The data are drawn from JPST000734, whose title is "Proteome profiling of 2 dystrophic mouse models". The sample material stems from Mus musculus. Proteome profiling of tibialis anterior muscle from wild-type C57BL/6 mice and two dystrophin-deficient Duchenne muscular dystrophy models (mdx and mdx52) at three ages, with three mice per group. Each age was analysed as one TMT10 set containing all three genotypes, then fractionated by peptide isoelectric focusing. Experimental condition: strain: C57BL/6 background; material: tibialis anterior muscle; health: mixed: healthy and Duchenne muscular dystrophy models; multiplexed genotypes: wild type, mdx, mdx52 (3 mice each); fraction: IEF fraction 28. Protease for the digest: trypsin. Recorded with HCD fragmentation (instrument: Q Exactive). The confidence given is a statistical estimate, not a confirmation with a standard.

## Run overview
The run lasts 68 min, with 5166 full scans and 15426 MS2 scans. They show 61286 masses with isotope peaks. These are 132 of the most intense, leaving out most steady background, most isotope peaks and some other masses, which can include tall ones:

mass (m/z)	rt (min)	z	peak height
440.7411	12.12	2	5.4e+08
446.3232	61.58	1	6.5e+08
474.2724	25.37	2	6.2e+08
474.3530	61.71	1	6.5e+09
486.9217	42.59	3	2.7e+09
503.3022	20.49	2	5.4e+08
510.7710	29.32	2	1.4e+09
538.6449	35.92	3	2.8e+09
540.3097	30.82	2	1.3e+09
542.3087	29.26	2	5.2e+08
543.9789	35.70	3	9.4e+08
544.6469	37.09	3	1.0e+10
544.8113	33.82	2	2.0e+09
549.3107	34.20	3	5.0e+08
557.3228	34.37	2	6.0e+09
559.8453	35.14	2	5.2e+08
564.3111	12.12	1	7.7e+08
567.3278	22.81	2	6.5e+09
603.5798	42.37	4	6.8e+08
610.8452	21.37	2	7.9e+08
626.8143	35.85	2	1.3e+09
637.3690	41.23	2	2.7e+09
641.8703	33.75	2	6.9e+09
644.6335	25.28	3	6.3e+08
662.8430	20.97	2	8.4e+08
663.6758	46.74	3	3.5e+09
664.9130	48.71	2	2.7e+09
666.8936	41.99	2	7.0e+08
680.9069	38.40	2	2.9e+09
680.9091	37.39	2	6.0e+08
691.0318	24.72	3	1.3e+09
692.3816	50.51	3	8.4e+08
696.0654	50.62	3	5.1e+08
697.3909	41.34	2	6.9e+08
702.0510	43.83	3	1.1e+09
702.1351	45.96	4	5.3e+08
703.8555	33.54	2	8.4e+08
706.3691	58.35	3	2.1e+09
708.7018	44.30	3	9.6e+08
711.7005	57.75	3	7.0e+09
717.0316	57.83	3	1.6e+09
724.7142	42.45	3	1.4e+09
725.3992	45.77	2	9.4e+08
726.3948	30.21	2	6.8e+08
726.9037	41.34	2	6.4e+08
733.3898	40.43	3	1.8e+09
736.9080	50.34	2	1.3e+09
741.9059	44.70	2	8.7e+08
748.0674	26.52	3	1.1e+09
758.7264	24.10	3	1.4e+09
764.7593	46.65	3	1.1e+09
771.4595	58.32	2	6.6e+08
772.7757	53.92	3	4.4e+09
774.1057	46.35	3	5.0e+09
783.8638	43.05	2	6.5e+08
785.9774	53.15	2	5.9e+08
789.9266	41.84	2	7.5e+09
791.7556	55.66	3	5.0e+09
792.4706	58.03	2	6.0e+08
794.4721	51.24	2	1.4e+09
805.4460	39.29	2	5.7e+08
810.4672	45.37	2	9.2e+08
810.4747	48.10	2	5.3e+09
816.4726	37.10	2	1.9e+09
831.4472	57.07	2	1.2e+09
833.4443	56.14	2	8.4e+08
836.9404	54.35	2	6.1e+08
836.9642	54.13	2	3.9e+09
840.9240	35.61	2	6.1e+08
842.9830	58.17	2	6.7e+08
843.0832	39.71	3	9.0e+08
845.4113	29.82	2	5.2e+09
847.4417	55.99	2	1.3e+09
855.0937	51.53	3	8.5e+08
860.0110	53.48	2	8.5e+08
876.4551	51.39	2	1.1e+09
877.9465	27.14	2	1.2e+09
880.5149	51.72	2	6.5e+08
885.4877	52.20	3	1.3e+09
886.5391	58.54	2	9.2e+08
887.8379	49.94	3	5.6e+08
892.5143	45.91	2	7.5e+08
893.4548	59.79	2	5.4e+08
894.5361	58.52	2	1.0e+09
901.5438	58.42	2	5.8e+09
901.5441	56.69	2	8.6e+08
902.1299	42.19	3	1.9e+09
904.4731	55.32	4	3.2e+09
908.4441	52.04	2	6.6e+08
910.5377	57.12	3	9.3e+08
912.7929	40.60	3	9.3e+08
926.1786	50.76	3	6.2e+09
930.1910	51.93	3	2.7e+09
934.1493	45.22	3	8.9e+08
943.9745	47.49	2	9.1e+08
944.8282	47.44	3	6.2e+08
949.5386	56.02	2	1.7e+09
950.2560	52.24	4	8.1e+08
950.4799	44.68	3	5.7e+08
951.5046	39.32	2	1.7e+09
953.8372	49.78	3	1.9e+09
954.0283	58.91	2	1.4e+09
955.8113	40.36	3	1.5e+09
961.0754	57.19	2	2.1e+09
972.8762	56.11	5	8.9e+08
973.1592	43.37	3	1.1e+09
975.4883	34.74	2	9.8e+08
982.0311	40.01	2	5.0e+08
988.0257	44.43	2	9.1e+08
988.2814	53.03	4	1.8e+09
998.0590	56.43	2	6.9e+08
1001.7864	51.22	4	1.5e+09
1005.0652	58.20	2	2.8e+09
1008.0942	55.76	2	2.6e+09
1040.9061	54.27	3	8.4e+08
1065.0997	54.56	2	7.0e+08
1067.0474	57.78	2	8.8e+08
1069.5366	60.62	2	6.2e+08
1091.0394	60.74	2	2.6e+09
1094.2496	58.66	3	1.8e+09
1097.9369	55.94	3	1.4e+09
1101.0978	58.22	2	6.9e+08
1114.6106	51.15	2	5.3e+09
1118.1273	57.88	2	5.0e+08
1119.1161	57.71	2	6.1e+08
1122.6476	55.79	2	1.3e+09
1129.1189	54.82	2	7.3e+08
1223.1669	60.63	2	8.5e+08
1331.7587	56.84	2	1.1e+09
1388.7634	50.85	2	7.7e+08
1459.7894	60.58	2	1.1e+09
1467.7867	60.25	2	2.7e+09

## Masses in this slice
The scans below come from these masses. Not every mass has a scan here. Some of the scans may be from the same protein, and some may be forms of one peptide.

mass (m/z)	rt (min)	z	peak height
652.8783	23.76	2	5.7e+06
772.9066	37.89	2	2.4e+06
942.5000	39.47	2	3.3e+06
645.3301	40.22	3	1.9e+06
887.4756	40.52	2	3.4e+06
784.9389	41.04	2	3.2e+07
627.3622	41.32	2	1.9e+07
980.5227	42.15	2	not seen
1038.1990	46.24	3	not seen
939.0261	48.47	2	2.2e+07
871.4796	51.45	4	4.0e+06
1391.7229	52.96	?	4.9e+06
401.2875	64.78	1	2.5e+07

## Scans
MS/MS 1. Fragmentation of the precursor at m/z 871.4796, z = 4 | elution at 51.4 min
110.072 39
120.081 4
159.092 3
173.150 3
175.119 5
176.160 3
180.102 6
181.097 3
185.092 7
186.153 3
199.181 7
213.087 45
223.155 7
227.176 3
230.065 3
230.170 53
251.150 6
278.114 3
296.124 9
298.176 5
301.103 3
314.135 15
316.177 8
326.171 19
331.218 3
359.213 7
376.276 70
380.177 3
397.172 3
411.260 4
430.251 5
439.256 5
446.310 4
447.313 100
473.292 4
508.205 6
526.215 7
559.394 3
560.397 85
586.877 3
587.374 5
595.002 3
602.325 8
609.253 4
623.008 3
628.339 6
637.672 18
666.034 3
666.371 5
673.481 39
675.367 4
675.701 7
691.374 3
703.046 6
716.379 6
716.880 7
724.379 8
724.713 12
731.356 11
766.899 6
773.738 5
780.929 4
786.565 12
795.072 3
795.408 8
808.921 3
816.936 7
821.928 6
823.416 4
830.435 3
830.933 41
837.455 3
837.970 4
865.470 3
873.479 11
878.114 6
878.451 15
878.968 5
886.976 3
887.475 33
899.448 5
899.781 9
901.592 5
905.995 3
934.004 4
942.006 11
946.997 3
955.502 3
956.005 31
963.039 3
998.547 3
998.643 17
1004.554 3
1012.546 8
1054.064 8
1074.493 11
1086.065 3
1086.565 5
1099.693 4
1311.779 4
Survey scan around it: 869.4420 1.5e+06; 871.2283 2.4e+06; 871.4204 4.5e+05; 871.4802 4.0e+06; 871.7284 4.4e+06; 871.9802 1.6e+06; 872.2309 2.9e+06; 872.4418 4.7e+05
Ions assigned: y2 = 447.31, y3 = 560.40, y1 = 376.28, tag ion = 230.17, internal-PD = 213.09, b9(2+) = 830.93, y4 = 673.48, H immonium = 110.07, b10(2+) = 887.48, b11(2+) = 956.01, internal-PDI = 326.17, b11(3+) = 637.67, y7 = 998.64, internal-PDT = 314.14, b13(3+) iso1 = 724.71, y5 = 786.57, b6 = 1074.49, b4 = 731.36, internal-PDT-H2O = 296.12, b18(3+) iso1 = 899.78, b12(2+) = 1012.55, b13(3+) = 724.38, b15(3+) iso1 = 795.41, b1 = 359.21, internal-PD-CO = 185.09, internal-PDTPD = 526.22, b12(3+) iso1 = 675.70, b7(2+) iso1 = 716.88, internal-IH-CO = 223.16, internal-II-CO = 199.18, b7(2+) = 716.38, internal-IH = 251.15, b9-H2O(2+) = 821.93, b8(2+) = 766.90, y6 = 901.59, internal-PDII = 439.26, b18(3+) = 899.45, b10-NH3(2+) = 878.97, b13(2+) iso1 = 1086.57, b2 = 430.25, internal-K(tmt)TQ = 587.37, b12(3+) = 675.37, y10 = 1311.78, internal-DK(tmt) = 473.29, y8 = 1099.69, internal-II = 227.18, b13(2+) = 1086.07, W immonium = 159.09, b15(3+) = 795.07, a1 = 331.22, b11-H2O(2+) = 947.00
Best hit: (tmt)-EAWDK(succ)DK(tmt)TQIHIM(ox)PDTPDIILAK(tmt) with an M+1 precursor (prob. 90%)
Source protein: Nebulin (Neb, A0A571BF58)

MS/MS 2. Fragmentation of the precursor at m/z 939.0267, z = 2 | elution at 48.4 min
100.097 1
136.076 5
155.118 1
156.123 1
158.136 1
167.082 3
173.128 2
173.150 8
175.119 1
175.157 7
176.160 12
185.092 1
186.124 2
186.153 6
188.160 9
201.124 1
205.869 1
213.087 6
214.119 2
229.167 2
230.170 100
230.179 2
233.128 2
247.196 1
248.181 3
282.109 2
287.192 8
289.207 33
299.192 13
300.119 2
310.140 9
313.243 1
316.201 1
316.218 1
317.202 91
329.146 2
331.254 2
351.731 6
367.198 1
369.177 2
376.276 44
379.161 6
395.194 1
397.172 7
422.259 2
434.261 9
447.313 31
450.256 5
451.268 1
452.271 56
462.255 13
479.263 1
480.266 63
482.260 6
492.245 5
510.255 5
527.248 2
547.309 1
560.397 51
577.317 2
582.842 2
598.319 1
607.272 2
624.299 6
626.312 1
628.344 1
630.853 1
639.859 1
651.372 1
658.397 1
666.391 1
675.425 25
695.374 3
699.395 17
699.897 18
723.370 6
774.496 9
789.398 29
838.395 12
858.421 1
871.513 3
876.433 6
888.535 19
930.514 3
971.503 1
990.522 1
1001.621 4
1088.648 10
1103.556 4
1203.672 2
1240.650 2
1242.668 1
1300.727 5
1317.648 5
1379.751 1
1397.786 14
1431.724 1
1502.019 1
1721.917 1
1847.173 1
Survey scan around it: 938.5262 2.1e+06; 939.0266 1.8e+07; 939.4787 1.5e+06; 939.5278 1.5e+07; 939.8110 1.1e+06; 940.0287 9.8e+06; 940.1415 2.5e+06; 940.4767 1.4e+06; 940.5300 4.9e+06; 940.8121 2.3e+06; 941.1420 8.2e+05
Ions assigned: tag ion = 230.17, b1 = 317.20, b2 = 480.27, a2 = 452.27, y3 = 560.40, y1 = 376.28, a1 = 289.21, y2 = 447.31, b5 = 789.40, y4 = 675.43, y6 = 888.54, y11(2+) iso1 = 699.90, y11(2+) = 699.40, y11 = 1397.79, b2-H2O = 462.26, y8 = 1088.65, internal-PPD = 310.14, y5 = 774.50, internal-PPDS = 397.17, internal-PPDSIN = 624.30, internal-PD = 213.09, b6 = 876.43, internal-PPDSI = 510.26, y10 = 1300.73, Y immonium = 136.08, b10 = 1317.65, b8 = 1103.56, y7 = 1001.62, y6-NH3 = 871.51, precursor-NH3(2+) = 930.51, internal-NV-CO = 186.12, internal-PDS = 300.12, internal-PDS-H2O = 282.11, internal-NVD = 329.15, internal-NV = 214.12, internal-SI-CO = 173.13, y9 = 1203.67, b3 = 577.32, internal-PDSIN = 527.25, b7-H2O = 971.50, y4-NH3 = 658.40, internal-PDSINV = 626.31, internal-PD-CO = 185.09, b6-H2O = 858.42, internal-SI = 201.12
Best hit: (tmt)-SYPPDSINVDLAK(tmt) (prob. 99%)
Source protein: Nebulin (Neb, A0A571BF58)

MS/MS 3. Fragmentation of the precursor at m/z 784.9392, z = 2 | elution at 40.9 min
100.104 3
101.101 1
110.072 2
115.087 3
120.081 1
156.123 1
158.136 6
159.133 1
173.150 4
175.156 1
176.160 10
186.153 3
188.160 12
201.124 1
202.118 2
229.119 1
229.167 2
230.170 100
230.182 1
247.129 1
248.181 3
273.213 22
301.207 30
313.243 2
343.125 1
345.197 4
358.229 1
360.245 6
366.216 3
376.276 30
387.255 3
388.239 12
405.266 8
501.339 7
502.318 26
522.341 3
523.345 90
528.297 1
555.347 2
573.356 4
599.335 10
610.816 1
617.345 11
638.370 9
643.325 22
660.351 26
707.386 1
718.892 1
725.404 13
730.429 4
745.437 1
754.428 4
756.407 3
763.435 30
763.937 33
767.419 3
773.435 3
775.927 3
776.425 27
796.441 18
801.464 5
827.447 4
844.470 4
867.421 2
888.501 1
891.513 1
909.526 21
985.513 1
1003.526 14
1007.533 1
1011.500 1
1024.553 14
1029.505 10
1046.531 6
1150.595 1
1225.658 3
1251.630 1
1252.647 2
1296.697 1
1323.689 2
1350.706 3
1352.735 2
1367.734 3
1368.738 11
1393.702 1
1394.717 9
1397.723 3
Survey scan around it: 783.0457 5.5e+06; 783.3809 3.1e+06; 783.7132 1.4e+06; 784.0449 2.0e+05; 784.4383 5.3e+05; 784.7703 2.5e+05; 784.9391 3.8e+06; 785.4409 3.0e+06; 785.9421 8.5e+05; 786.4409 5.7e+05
Ions assigned: tag ion = 230.17, y2 = 523.35, b1 = 301.21, y1 = 376.28, precursor-NH3(2+) = 776.43, b4 = 660.35, b4-NH3 = 643.33, a1 = 273.21, y6 = 909.53, y5 = 796.44, y7 = 1024.55, y4 = 725.40, b2 = 388.24, b8-NH3 = 1029.51, y3 = 638.37, a2 = 360.25, b8 = 1046.53, b6-NH3 = 827.45, b6 = 844.47, b5 = 773.44, b5-NH3 = 756.41, precursor-H2O(2+) = 775.93, b3-NH3 = 528.30, internal-DI-CO = 201.12, a5 = 745.44, F immonium = 120.08, internal-DI = 229.12, y4-H2O = 707.39, y7-NH3 = 1007.53, y6-H2O = 891.51
Best hit: (tmt)-ASR(cit)DIASDFK(tmt) (prob. 85%); or other (prob. 15%)
Source protein: Nebulin (Neb, A0A571BF58)

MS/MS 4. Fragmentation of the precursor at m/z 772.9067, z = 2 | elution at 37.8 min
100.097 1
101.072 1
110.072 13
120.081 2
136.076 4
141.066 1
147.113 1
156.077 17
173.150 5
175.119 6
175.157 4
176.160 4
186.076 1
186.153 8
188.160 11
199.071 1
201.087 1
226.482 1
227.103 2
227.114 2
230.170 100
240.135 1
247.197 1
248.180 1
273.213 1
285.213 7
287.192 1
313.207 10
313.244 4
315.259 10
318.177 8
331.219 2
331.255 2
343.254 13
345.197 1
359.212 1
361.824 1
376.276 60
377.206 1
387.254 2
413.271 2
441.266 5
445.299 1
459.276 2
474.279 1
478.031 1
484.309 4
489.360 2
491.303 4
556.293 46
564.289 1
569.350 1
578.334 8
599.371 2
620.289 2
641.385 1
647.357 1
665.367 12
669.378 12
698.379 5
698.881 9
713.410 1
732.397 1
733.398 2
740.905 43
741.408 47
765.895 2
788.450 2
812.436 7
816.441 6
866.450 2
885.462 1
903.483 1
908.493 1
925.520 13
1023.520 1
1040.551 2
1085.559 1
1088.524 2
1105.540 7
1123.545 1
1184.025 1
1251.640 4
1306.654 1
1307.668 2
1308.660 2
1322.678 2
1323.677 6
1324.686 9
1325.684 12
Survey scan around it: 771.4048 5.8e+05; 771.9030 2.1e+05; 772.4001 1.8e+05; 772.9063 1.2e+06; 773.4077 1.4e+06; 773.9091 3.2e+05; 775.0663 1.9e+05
Ions assigned: tag ion = 230.17, y1 = 376.28, precursor-CH4SO(2+) iso1 = 741.41, b3-CH4SO = 556.29, precursor-CH4SO(2+) = 740.91, y6 = 925.52, y4 = 665.37, b4-CH4SO = 669.38, y3 = 578.33, b8-CH4SO = 1105.54, y5 = 812.44, b5-CH4SO = 816.44, b2-CH4SO = 441.27, y2 = 491.30, y7 = 1040.55, F immonium = 120.08, b3 = 620.29, b6-CH4SO = 903.48, b1 = 377.21, Q immonium = 101.07, y2-NH3 = 474.28, y4-H2O = 647.36, y6-NH3 = 908.49, y7-NH3 = 1023.52
Best hit: (tmt)-M(ox)QDLFSSN(deam)K(tmt) (prob. 99%)
Source protein: Nebulin (Neb, A0A571BF58)

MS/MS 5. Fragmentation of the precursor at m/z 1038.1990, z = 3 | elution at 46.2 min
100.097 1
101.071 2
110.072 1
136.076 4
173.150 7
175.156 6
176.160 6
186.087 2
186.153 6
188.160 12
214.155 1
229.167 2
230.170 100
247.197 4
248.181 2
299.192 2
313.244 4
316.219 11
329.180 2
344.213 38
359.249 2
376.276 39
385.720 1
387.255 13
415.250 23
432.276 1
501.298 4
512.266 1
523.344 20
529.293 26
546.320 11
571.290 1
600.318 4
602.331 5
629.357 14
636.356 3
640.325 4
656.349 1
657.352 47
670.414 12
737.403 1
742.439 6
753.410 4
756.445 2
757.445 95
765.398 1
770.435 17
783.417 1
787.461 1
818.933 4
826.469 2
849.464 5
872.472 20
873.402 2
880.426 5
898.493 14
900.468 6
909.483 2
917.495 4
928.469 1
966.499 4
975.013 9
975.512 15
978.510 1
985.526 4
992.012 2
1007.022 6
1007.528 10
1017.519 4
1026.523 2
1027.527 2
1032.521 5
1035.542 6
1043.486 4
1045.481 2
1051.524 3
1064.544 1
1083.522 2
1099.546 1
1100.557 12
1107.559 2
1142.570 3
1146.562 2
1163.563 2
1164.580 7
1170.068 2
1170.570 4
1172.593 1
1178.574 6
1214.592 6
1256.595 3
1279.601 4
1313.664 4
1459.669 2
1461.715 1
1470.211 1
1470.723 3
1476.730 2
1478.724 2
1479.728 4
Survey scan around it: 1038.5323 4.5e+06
Ions assigned: tag ion = 230.17, y4 = 757.45, b4 = 657.35, y1 = 376.28, b1 = 344.21, b3 = 529.29, b2 = 415.25, y5 = 872.47, y2 = 523.34, b5 = 770.44, b13(2+) iso1 = 975.51, a4 = 629.36, b6 = 898.49, a2 = 387.26, y3 = 670.41, b8 = 1100.56, a1 = 316.22, y12(2+) iso1 = 1007.53, b13(2+) = 975.01, y7 = 1164.58, y6 = 1035.54, a5 = 742.44, y12(2+) = 1007.02, b9 = 1214.59, b16(2+) = 1178.57, y10(2+) = 900.47, internal-K(tmt)DE = 602.33, precursor-NH3(3+) = 1032.52, a3 = 501.30, b12(2+) = 917.50, Y immonium = 136.08, b7 = 985.53, y8 = 1279.60, b13-NH3(2+) = 966.50, b10 = 1313.66, y6-H2O = 1017.52, y9(2+) = 818.93, b4-NH3 = 640.33, b16-NH3(2+) iso1 = 1170.57, b5-NH3 = 753.41, internal-YK(tmt)D = 636.36, b11 = 1476.73, b16-NH3(2+) = 1170.07, y7-H2O = 1146.56, b8-NH3 = 1083.52, internal-AN = 186.09, Q immonium = 101.07, y15-NH3(2+) = 1163.56, y1-NH3 = 359.25, internal-IQS = 329.18, b3-NH3 = 512.27, y14-NH3(2+) = 1099.55, y13(2+) = 1064.54, internal-YK(tmt)DE = 765.40
Best hit: (tmt)-NANQIQSDNVYK(tmt)DEYN(deam)SFFK(tmt) (prob. 99%)
Source protein: Nebulin (Neb, A0A571BF58)

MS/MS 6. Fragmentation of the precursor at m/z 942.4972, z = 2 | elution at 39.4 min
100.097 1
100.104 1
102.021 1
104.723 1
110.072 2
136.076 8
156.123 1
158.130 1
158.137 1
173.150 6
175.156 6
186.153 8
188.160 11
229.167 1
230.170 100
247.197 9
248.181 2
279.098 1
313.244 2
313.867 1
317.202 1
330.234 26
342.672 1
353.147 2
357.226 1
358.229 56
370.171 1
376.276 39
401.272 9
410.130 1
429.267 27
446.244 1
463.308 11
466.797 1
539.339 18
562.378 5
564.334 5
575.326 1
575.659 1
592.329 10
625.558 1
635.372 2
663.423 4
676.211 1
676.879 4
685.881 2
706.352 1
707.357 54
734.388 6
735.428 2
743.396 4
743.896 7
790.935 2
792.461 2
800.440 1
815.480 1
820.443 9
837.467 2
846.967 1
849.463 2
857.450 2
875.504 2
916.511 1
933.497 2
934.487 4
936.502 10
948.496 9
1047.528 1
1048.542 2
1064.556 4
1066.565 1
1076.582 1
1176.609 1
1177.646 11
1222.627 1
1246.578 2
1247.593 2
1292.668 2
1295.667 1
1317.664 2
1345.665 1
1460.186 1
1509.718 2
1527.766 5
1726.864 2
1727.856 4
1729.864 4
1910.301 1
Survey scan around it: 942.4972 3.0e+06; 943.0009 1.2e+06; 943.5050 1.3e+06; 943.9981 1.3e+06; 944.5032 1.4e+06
Ions assigned: tag ion = 230.17, b1 = 358.23, b4 = 707.36, y1 = 376.28, b2 = 429.27, a1 = 330.23, y2 = 539.34, y8 = 1177.65, y6 = 936.50, b3 = 592.33, b6 = 948.50, a2 = 401.27, b5 = 820.44, Y immonium = 136.08, a3 = 564.33, y7 = 1064.56, a10 = 1317.66, y9 = 1292.67, y5 = 849.46, precursor-H2O(2+) = 933.50, y4-NH3 = 735.43, b9 = 1246.58, y7-NH3 = 1047.53, internal-YD = 279.10, b10 = 1345.67
Best hit: (tmt)-QAYDLQSD(-h2o)NVYK(tmt) (prob. 85%); or other (prob. 15%)
Source protein: Nebulin (Neb, A0A571BF58)

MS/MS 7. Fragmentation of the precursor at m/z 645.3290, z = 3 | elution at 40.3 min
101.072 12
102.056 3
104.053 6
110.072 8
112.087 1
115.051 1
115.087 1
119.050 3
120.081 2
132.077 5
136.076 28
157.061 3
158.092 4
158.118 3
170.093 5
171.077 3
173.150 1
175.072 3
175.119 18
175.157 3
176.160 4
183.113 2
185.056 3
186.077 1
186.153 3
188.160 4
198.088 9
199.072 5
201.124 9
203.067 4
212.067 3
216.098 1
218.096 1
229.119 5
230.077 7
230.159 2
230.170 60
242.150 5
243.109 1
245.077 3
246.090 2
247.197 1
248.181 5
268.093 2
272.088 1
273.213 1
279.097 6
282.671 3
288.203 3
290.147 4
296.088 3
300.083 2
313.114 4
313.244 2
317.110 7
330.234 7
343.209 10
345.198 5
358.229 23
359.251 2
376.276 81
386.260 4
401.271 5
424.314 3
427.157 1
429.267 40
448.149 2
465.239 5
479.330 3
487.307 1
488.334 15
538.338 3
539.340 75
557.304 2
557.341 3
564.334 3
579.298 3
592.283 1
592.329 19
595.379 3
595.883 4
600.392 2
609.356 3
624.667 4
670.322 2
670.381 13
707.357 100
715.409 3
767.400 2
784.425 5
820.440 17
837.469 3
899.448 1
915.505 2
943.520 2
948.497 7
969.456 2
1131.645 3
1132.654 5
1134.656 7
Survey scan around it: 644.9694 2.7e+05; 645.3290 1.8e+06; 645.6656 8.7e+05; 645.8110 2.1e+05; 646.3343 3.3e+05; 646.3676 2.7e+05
Ions assigned: b4 = 707.36, y1 = 376.28, y2 = 539.34, tag ion = 230.17, b2 = 429.27, Y immonium = 136.08, b1 = 358.23, b3 = 592.33, b5 = 820.44, y3 = 670.38, Q immonium = 101.07, internal-DL-CO = 201.12, internal-QS-H2O = 198.09, b6 = 948.50, internal-SDN = 317.11, a1 = 330.23, internal-DN = 230.08, internal-YD = 279.10, M immonium = 104.05, internal-LQ = 242.15, a2 = 401.27, y4 = 784.43, internal-DL = 229.12, internal-SD = 203.07, a3 = 564.33, internal-SD-H2O = 185.06, internal-SD-CO = 175.07, y1-NH3 = 359.25, y4-NH3 = 767.40, internal-NM = 246.09, y6-NH3 = 969.46, internal-SDNM = 448.15, internal-QS = 216.10, internal-NM-CO = 218.10, y5 = 899.45
Best hit: (tmt)-QAYDLQSDNMYK(tmt) (prob. 99%)
Source protein: Nebulin (Neb, A0A571BF58)

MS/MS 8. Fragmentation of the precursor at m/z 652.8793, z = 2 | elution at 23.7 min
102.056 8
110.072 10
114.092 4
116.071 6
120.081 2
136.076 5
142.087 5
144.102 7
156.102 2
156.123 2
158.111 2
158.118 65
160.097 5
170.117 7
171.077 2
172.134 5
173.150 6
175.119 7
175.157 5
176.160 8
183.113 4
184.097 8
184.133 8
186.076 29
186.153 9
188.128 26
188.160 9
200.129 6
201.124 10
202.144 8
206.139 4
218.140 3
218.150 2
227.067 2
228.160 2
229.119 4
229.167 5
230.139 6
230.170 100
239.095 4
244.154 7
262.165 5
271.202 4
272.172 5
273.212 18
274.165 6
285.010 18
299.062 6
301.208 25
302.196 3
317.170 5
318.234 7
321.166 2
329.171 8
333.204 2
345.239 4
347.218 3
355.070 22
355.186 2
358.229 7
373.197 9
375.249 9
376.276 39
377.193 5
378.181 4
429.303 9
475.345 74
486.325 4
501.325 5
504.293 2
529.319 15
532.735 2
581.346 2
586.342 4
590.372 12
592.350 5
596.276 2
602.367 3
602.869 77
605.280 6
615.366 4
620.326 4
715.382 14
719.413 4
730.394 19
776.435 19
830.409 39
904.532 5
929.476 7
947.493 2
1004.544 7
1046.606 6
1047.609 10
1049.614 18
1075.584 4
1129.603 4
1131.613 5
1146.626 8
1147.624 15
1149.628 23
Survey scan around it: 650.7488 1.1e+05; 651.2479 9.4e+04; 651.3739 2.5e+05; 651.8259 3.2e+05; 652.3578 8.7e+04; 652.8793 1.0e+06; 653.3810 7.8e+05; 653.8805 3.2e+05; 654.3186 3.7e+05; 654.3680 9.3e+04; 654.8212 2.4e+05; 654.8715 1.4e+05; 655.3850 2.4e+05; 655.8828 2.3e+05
Ions assigned: tag ion = 230.17, y2 = 475.35, y1 = 376.28, b5 = 830.41, b1 = 301.21, y5 = 776.44, a1 = 273.21, b2 = 529.32, b4 = 715.38, y3 = 590.37, E immonium = 102.06, y6 = 1004.54, b6 = 929.48, a2 = 501.33, y4 = 719.41, b3 = 586.34
Best hit: (tmt)-AK(succ)GEDVK(tmt) (prob. 90%)
Source protein: Nebulin (Neb, A0A571BF58)

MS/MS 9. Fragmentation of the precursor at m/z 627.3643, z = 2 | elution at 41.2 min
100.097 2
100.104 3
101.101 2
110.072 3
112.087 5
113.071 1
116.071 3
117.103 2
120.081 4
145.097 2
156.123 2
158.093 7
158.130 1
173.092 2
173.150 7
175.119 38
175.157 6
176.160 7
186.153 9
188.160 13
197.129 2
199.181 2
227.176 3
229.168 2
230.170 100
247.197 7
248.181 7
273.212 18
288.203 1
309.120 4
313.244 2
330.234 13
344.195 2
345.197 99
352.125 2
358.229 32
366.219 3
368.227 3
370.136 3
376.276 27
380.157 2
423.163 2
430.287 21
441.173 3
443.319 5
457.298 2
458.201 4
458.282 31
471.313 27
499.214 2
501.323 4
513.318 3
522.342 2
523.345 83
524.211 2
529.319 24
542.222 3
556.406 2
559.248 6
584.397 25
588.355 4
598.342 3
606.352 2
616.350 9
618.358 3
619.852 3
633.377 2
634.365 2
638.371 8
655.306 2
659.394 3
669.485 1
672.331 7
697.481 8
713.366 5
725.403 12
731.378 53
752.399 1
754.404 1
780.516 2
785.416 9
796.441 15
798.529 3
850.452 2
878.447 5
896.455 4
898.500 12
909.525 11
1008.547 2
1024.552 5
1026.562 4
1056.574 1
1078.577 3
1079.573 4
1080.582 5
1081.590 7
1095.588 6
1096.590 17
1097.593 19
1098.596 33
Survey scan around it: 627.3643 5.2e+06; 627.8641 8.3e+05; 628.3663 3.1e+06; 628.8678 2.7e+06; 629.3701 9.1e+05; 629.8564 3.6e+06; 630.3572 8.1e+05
Relative to scan 3, the neutral mass is about 315.15 Da lighter. Shared peaks include scan 3's y1, y2, y3, y4, y5 and y6. Shifted by that mass: scan 3's b4 to 345.20 (b1 here), b5 to 458.28 (b2 here), b6 to 529.32 (b3 here), b8 to 731.38 (b5 here).
Ions assigned: tag ion = 230.17, b1 = 345.20, y2 = 523.35, b5 = 731.38, b2 = 458.28, y1 = 376.28, b3 = 529.32, a2 = 430.29, y5 = 796.44, y4 = 725.40, y6 = 909.53, b4 = 616.35, y3 = 638.37, b6 = 878.45, b5-H2O = 713.37, F immonium = 120.08, a3 = 501.32, a4 = 588.36, precursor-H2O(2+) = 618.36, b4-H2O = 598.34, a6 = 850.45
Best hit: (tmt)-DIASDFK(tmt) (prob. 99%)
Source protein: Nebulin (Neb, A0A571BF58)

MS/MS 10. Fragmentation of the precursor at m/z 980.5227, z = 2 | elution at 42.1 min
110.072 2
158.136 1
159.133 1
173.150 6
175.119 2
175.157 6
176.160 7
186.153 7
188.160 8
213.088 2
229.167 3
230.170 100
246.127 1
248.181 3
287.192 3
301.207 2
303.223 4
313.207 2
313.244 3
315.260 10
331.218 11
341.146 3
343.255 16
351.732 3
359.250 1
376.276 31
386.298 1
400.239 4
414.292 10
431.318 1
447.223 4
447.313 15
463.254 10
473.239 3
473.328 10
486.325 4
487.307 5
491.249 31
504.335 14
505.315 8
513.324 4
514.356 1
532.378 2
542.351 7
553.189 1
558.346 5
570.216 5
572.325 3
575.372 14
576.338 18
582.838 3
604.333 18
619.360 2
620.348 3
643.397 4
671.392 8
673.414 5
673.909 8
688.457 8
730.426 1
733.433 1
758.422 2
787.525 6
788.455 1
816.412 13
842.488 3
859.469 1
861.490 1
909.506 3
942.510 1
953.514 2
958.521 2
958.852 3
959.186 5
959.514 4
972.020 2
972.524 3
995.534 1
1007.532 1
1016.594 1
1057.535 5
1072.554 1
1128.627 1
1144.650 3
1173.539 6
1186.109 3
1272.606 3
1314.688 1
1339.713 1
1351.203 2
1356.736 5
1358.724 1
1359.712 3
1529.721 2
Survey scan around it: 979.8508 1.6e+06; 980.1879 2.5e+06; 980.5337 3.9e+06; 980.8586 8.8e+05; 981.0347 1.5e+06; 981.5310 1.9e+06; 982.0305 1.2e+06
Ions assigned: tag ion = 230.17, b2 = 491.25, y1 = 376.28, b3 = 604.33, a3 = 576.34, y2 = 447.31, y3 = 575.37, b5 = 816.41, b1 = 331.22, a2 = 463.25, y4 = 688.46, b8 = 1173.54, y5 = 787.53, y10 = 1356.74, internal-PDQND = 570.22, y3-NH3 = 558.35, a1 = 303.22, y8 = 1144.65, precursor-NH3(2+) iso1 = 972.52, b9 = 1272.61, internal-PDQ = 341.15, b2-H2O = 473.24, precursor-NH3(2+) = 972.02, y7 = 1016.59, y1-NH3 = 359.25, y10-NH3 = 1339.71
Best hit: (tmt)-TC(cam)LPDQNDVIQAK(tmt) (prob. 90%)
Source protein: Nebulin (Neb, A0A571BF58)

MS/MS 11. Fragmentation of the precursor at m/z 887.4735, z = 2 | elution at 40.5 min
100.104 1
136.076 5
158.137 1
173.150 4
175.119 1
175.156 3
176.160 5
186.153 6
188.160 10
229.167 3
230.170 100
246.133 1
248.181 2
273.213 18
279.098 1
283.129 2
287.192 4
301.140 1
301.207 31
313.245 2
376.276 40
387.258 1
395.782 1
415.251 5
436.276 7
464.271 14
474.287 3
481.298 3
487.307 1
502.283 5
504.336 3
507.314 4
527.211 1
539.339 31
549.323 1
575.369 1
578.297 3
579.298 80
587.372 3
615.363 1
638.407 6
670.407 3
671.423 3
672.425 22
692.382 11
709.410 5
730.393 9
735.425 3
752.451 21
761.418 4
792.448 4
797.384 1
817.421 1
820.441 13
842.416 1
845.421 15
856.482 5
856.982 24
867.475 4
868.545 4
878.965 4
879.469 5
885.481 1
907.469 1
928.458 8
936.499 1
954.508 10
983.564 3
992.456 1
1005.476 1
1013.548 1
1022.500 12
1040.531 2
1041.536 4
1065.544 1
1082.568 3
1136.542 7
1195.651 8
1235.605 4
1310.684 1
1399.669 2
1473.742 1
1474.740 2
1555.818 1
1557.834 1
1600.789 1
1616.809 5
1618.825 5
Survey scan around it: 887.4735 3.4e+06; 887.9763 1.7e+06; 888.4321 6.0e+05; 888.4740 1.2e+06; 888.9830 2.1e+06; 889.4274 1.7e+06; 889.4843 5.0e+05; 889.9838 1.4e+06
Compared with scan 6, this peptide measures about 110.05 Da lighter. The peaks in common include scan 6's y1 and y2. Moved by the same mass: scan 6's b9 to 1136.54 (b8 here), b10 to 1235.61 (b9 here), y7 to 954.51 (y6 here).
Ions assigned: tag ion = 230.17, b3 = 579.30, y1 = 376.28, y2 = 539.34, b1 = 301.21, y4 = 752.45, a1 = 273.21, b2 = 464.27, b5 = 820.44, b7 = 1022.50, b4 = 692.38, y6 = 954.51, y8 = 1195.65, b8 = 1136.54, a2 = 436.28, y3 = 638.41, Y immonium = 136.08, precursor-NH3(2+) iso1 = 879.47, b9 = 1235.61, y5 = 867.48, a5 = 792.45, precursor-NH3(2+) = 878.97, y7 = 1082.57, y4-NH3 = 735.43, y10 iso1 = 1474.74, y7-NH3 = 1065.54, y9 = 1310.68, y10 = 1473.74, b6 = 907.47, b7-NH3 = 1005.48, internal-YD = 279.10, y6-H2O = 936.50
Best hit: (tmt)-AYDLQSDNVYK(tmt) (prob. 99%)
Source protein: Nebulin (Neb, A0A571BF58)

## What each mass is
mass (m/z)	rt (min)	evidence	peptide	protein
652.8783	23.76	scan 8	(tmt)-AK(succ)GEDVK(tmt)	Neb
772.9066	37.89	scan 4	(tmt)-M(ox)QDLFSSN(deam)K(tmt)	Neb
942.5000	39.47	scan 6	(tmt)-QAYDLQSD(-h2o)NVYK(tmt)	Neb
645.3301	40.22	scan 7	(tmt)-QAYDLQSDNMYK(tmt)	Neb
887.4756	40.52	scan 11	(tmt)-AYDLQSDNVYK(tmt)	Neb
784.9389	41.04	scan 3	(tmt)-ASR(cit)DIASDFK(tmt)	Neb
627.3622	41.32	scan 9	(tmt)-DIASDFK(tmt)	Neb
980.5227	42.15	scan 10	(tmt)-TC(cam)LPDQNDVIQAK(tmt)	Neb
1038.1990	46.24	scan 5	(tmt)-NANQIQSDNVYK(tmt)DEYN(deam)SFFK(tmt)	Neb
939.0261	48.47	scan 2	(tmt)-SYPPDSINVDLAK(tmt)	Neb
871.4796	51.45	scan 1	(tmt)-EAWDK(succ)DK(tmt)TQIHIM(ox)PDTPDIILAK(tmt) with an M+1 precursor	Neb
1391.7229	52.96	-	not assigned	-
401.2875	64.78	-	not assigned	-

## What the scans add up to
- Scans 1, 2, 3, 4, 5, 6, 7, 8, 9, 10 and 11: 11 peptides of Nebulin (Neb, A0A571BF58). These scans cover residues 87-95, 920-932, 1258-1264, 1421-1440, 2296-2302, 2384-2396, 2477-2499, 2640-2651, 2779-2788 and 2883-2894 of its 7523 residues.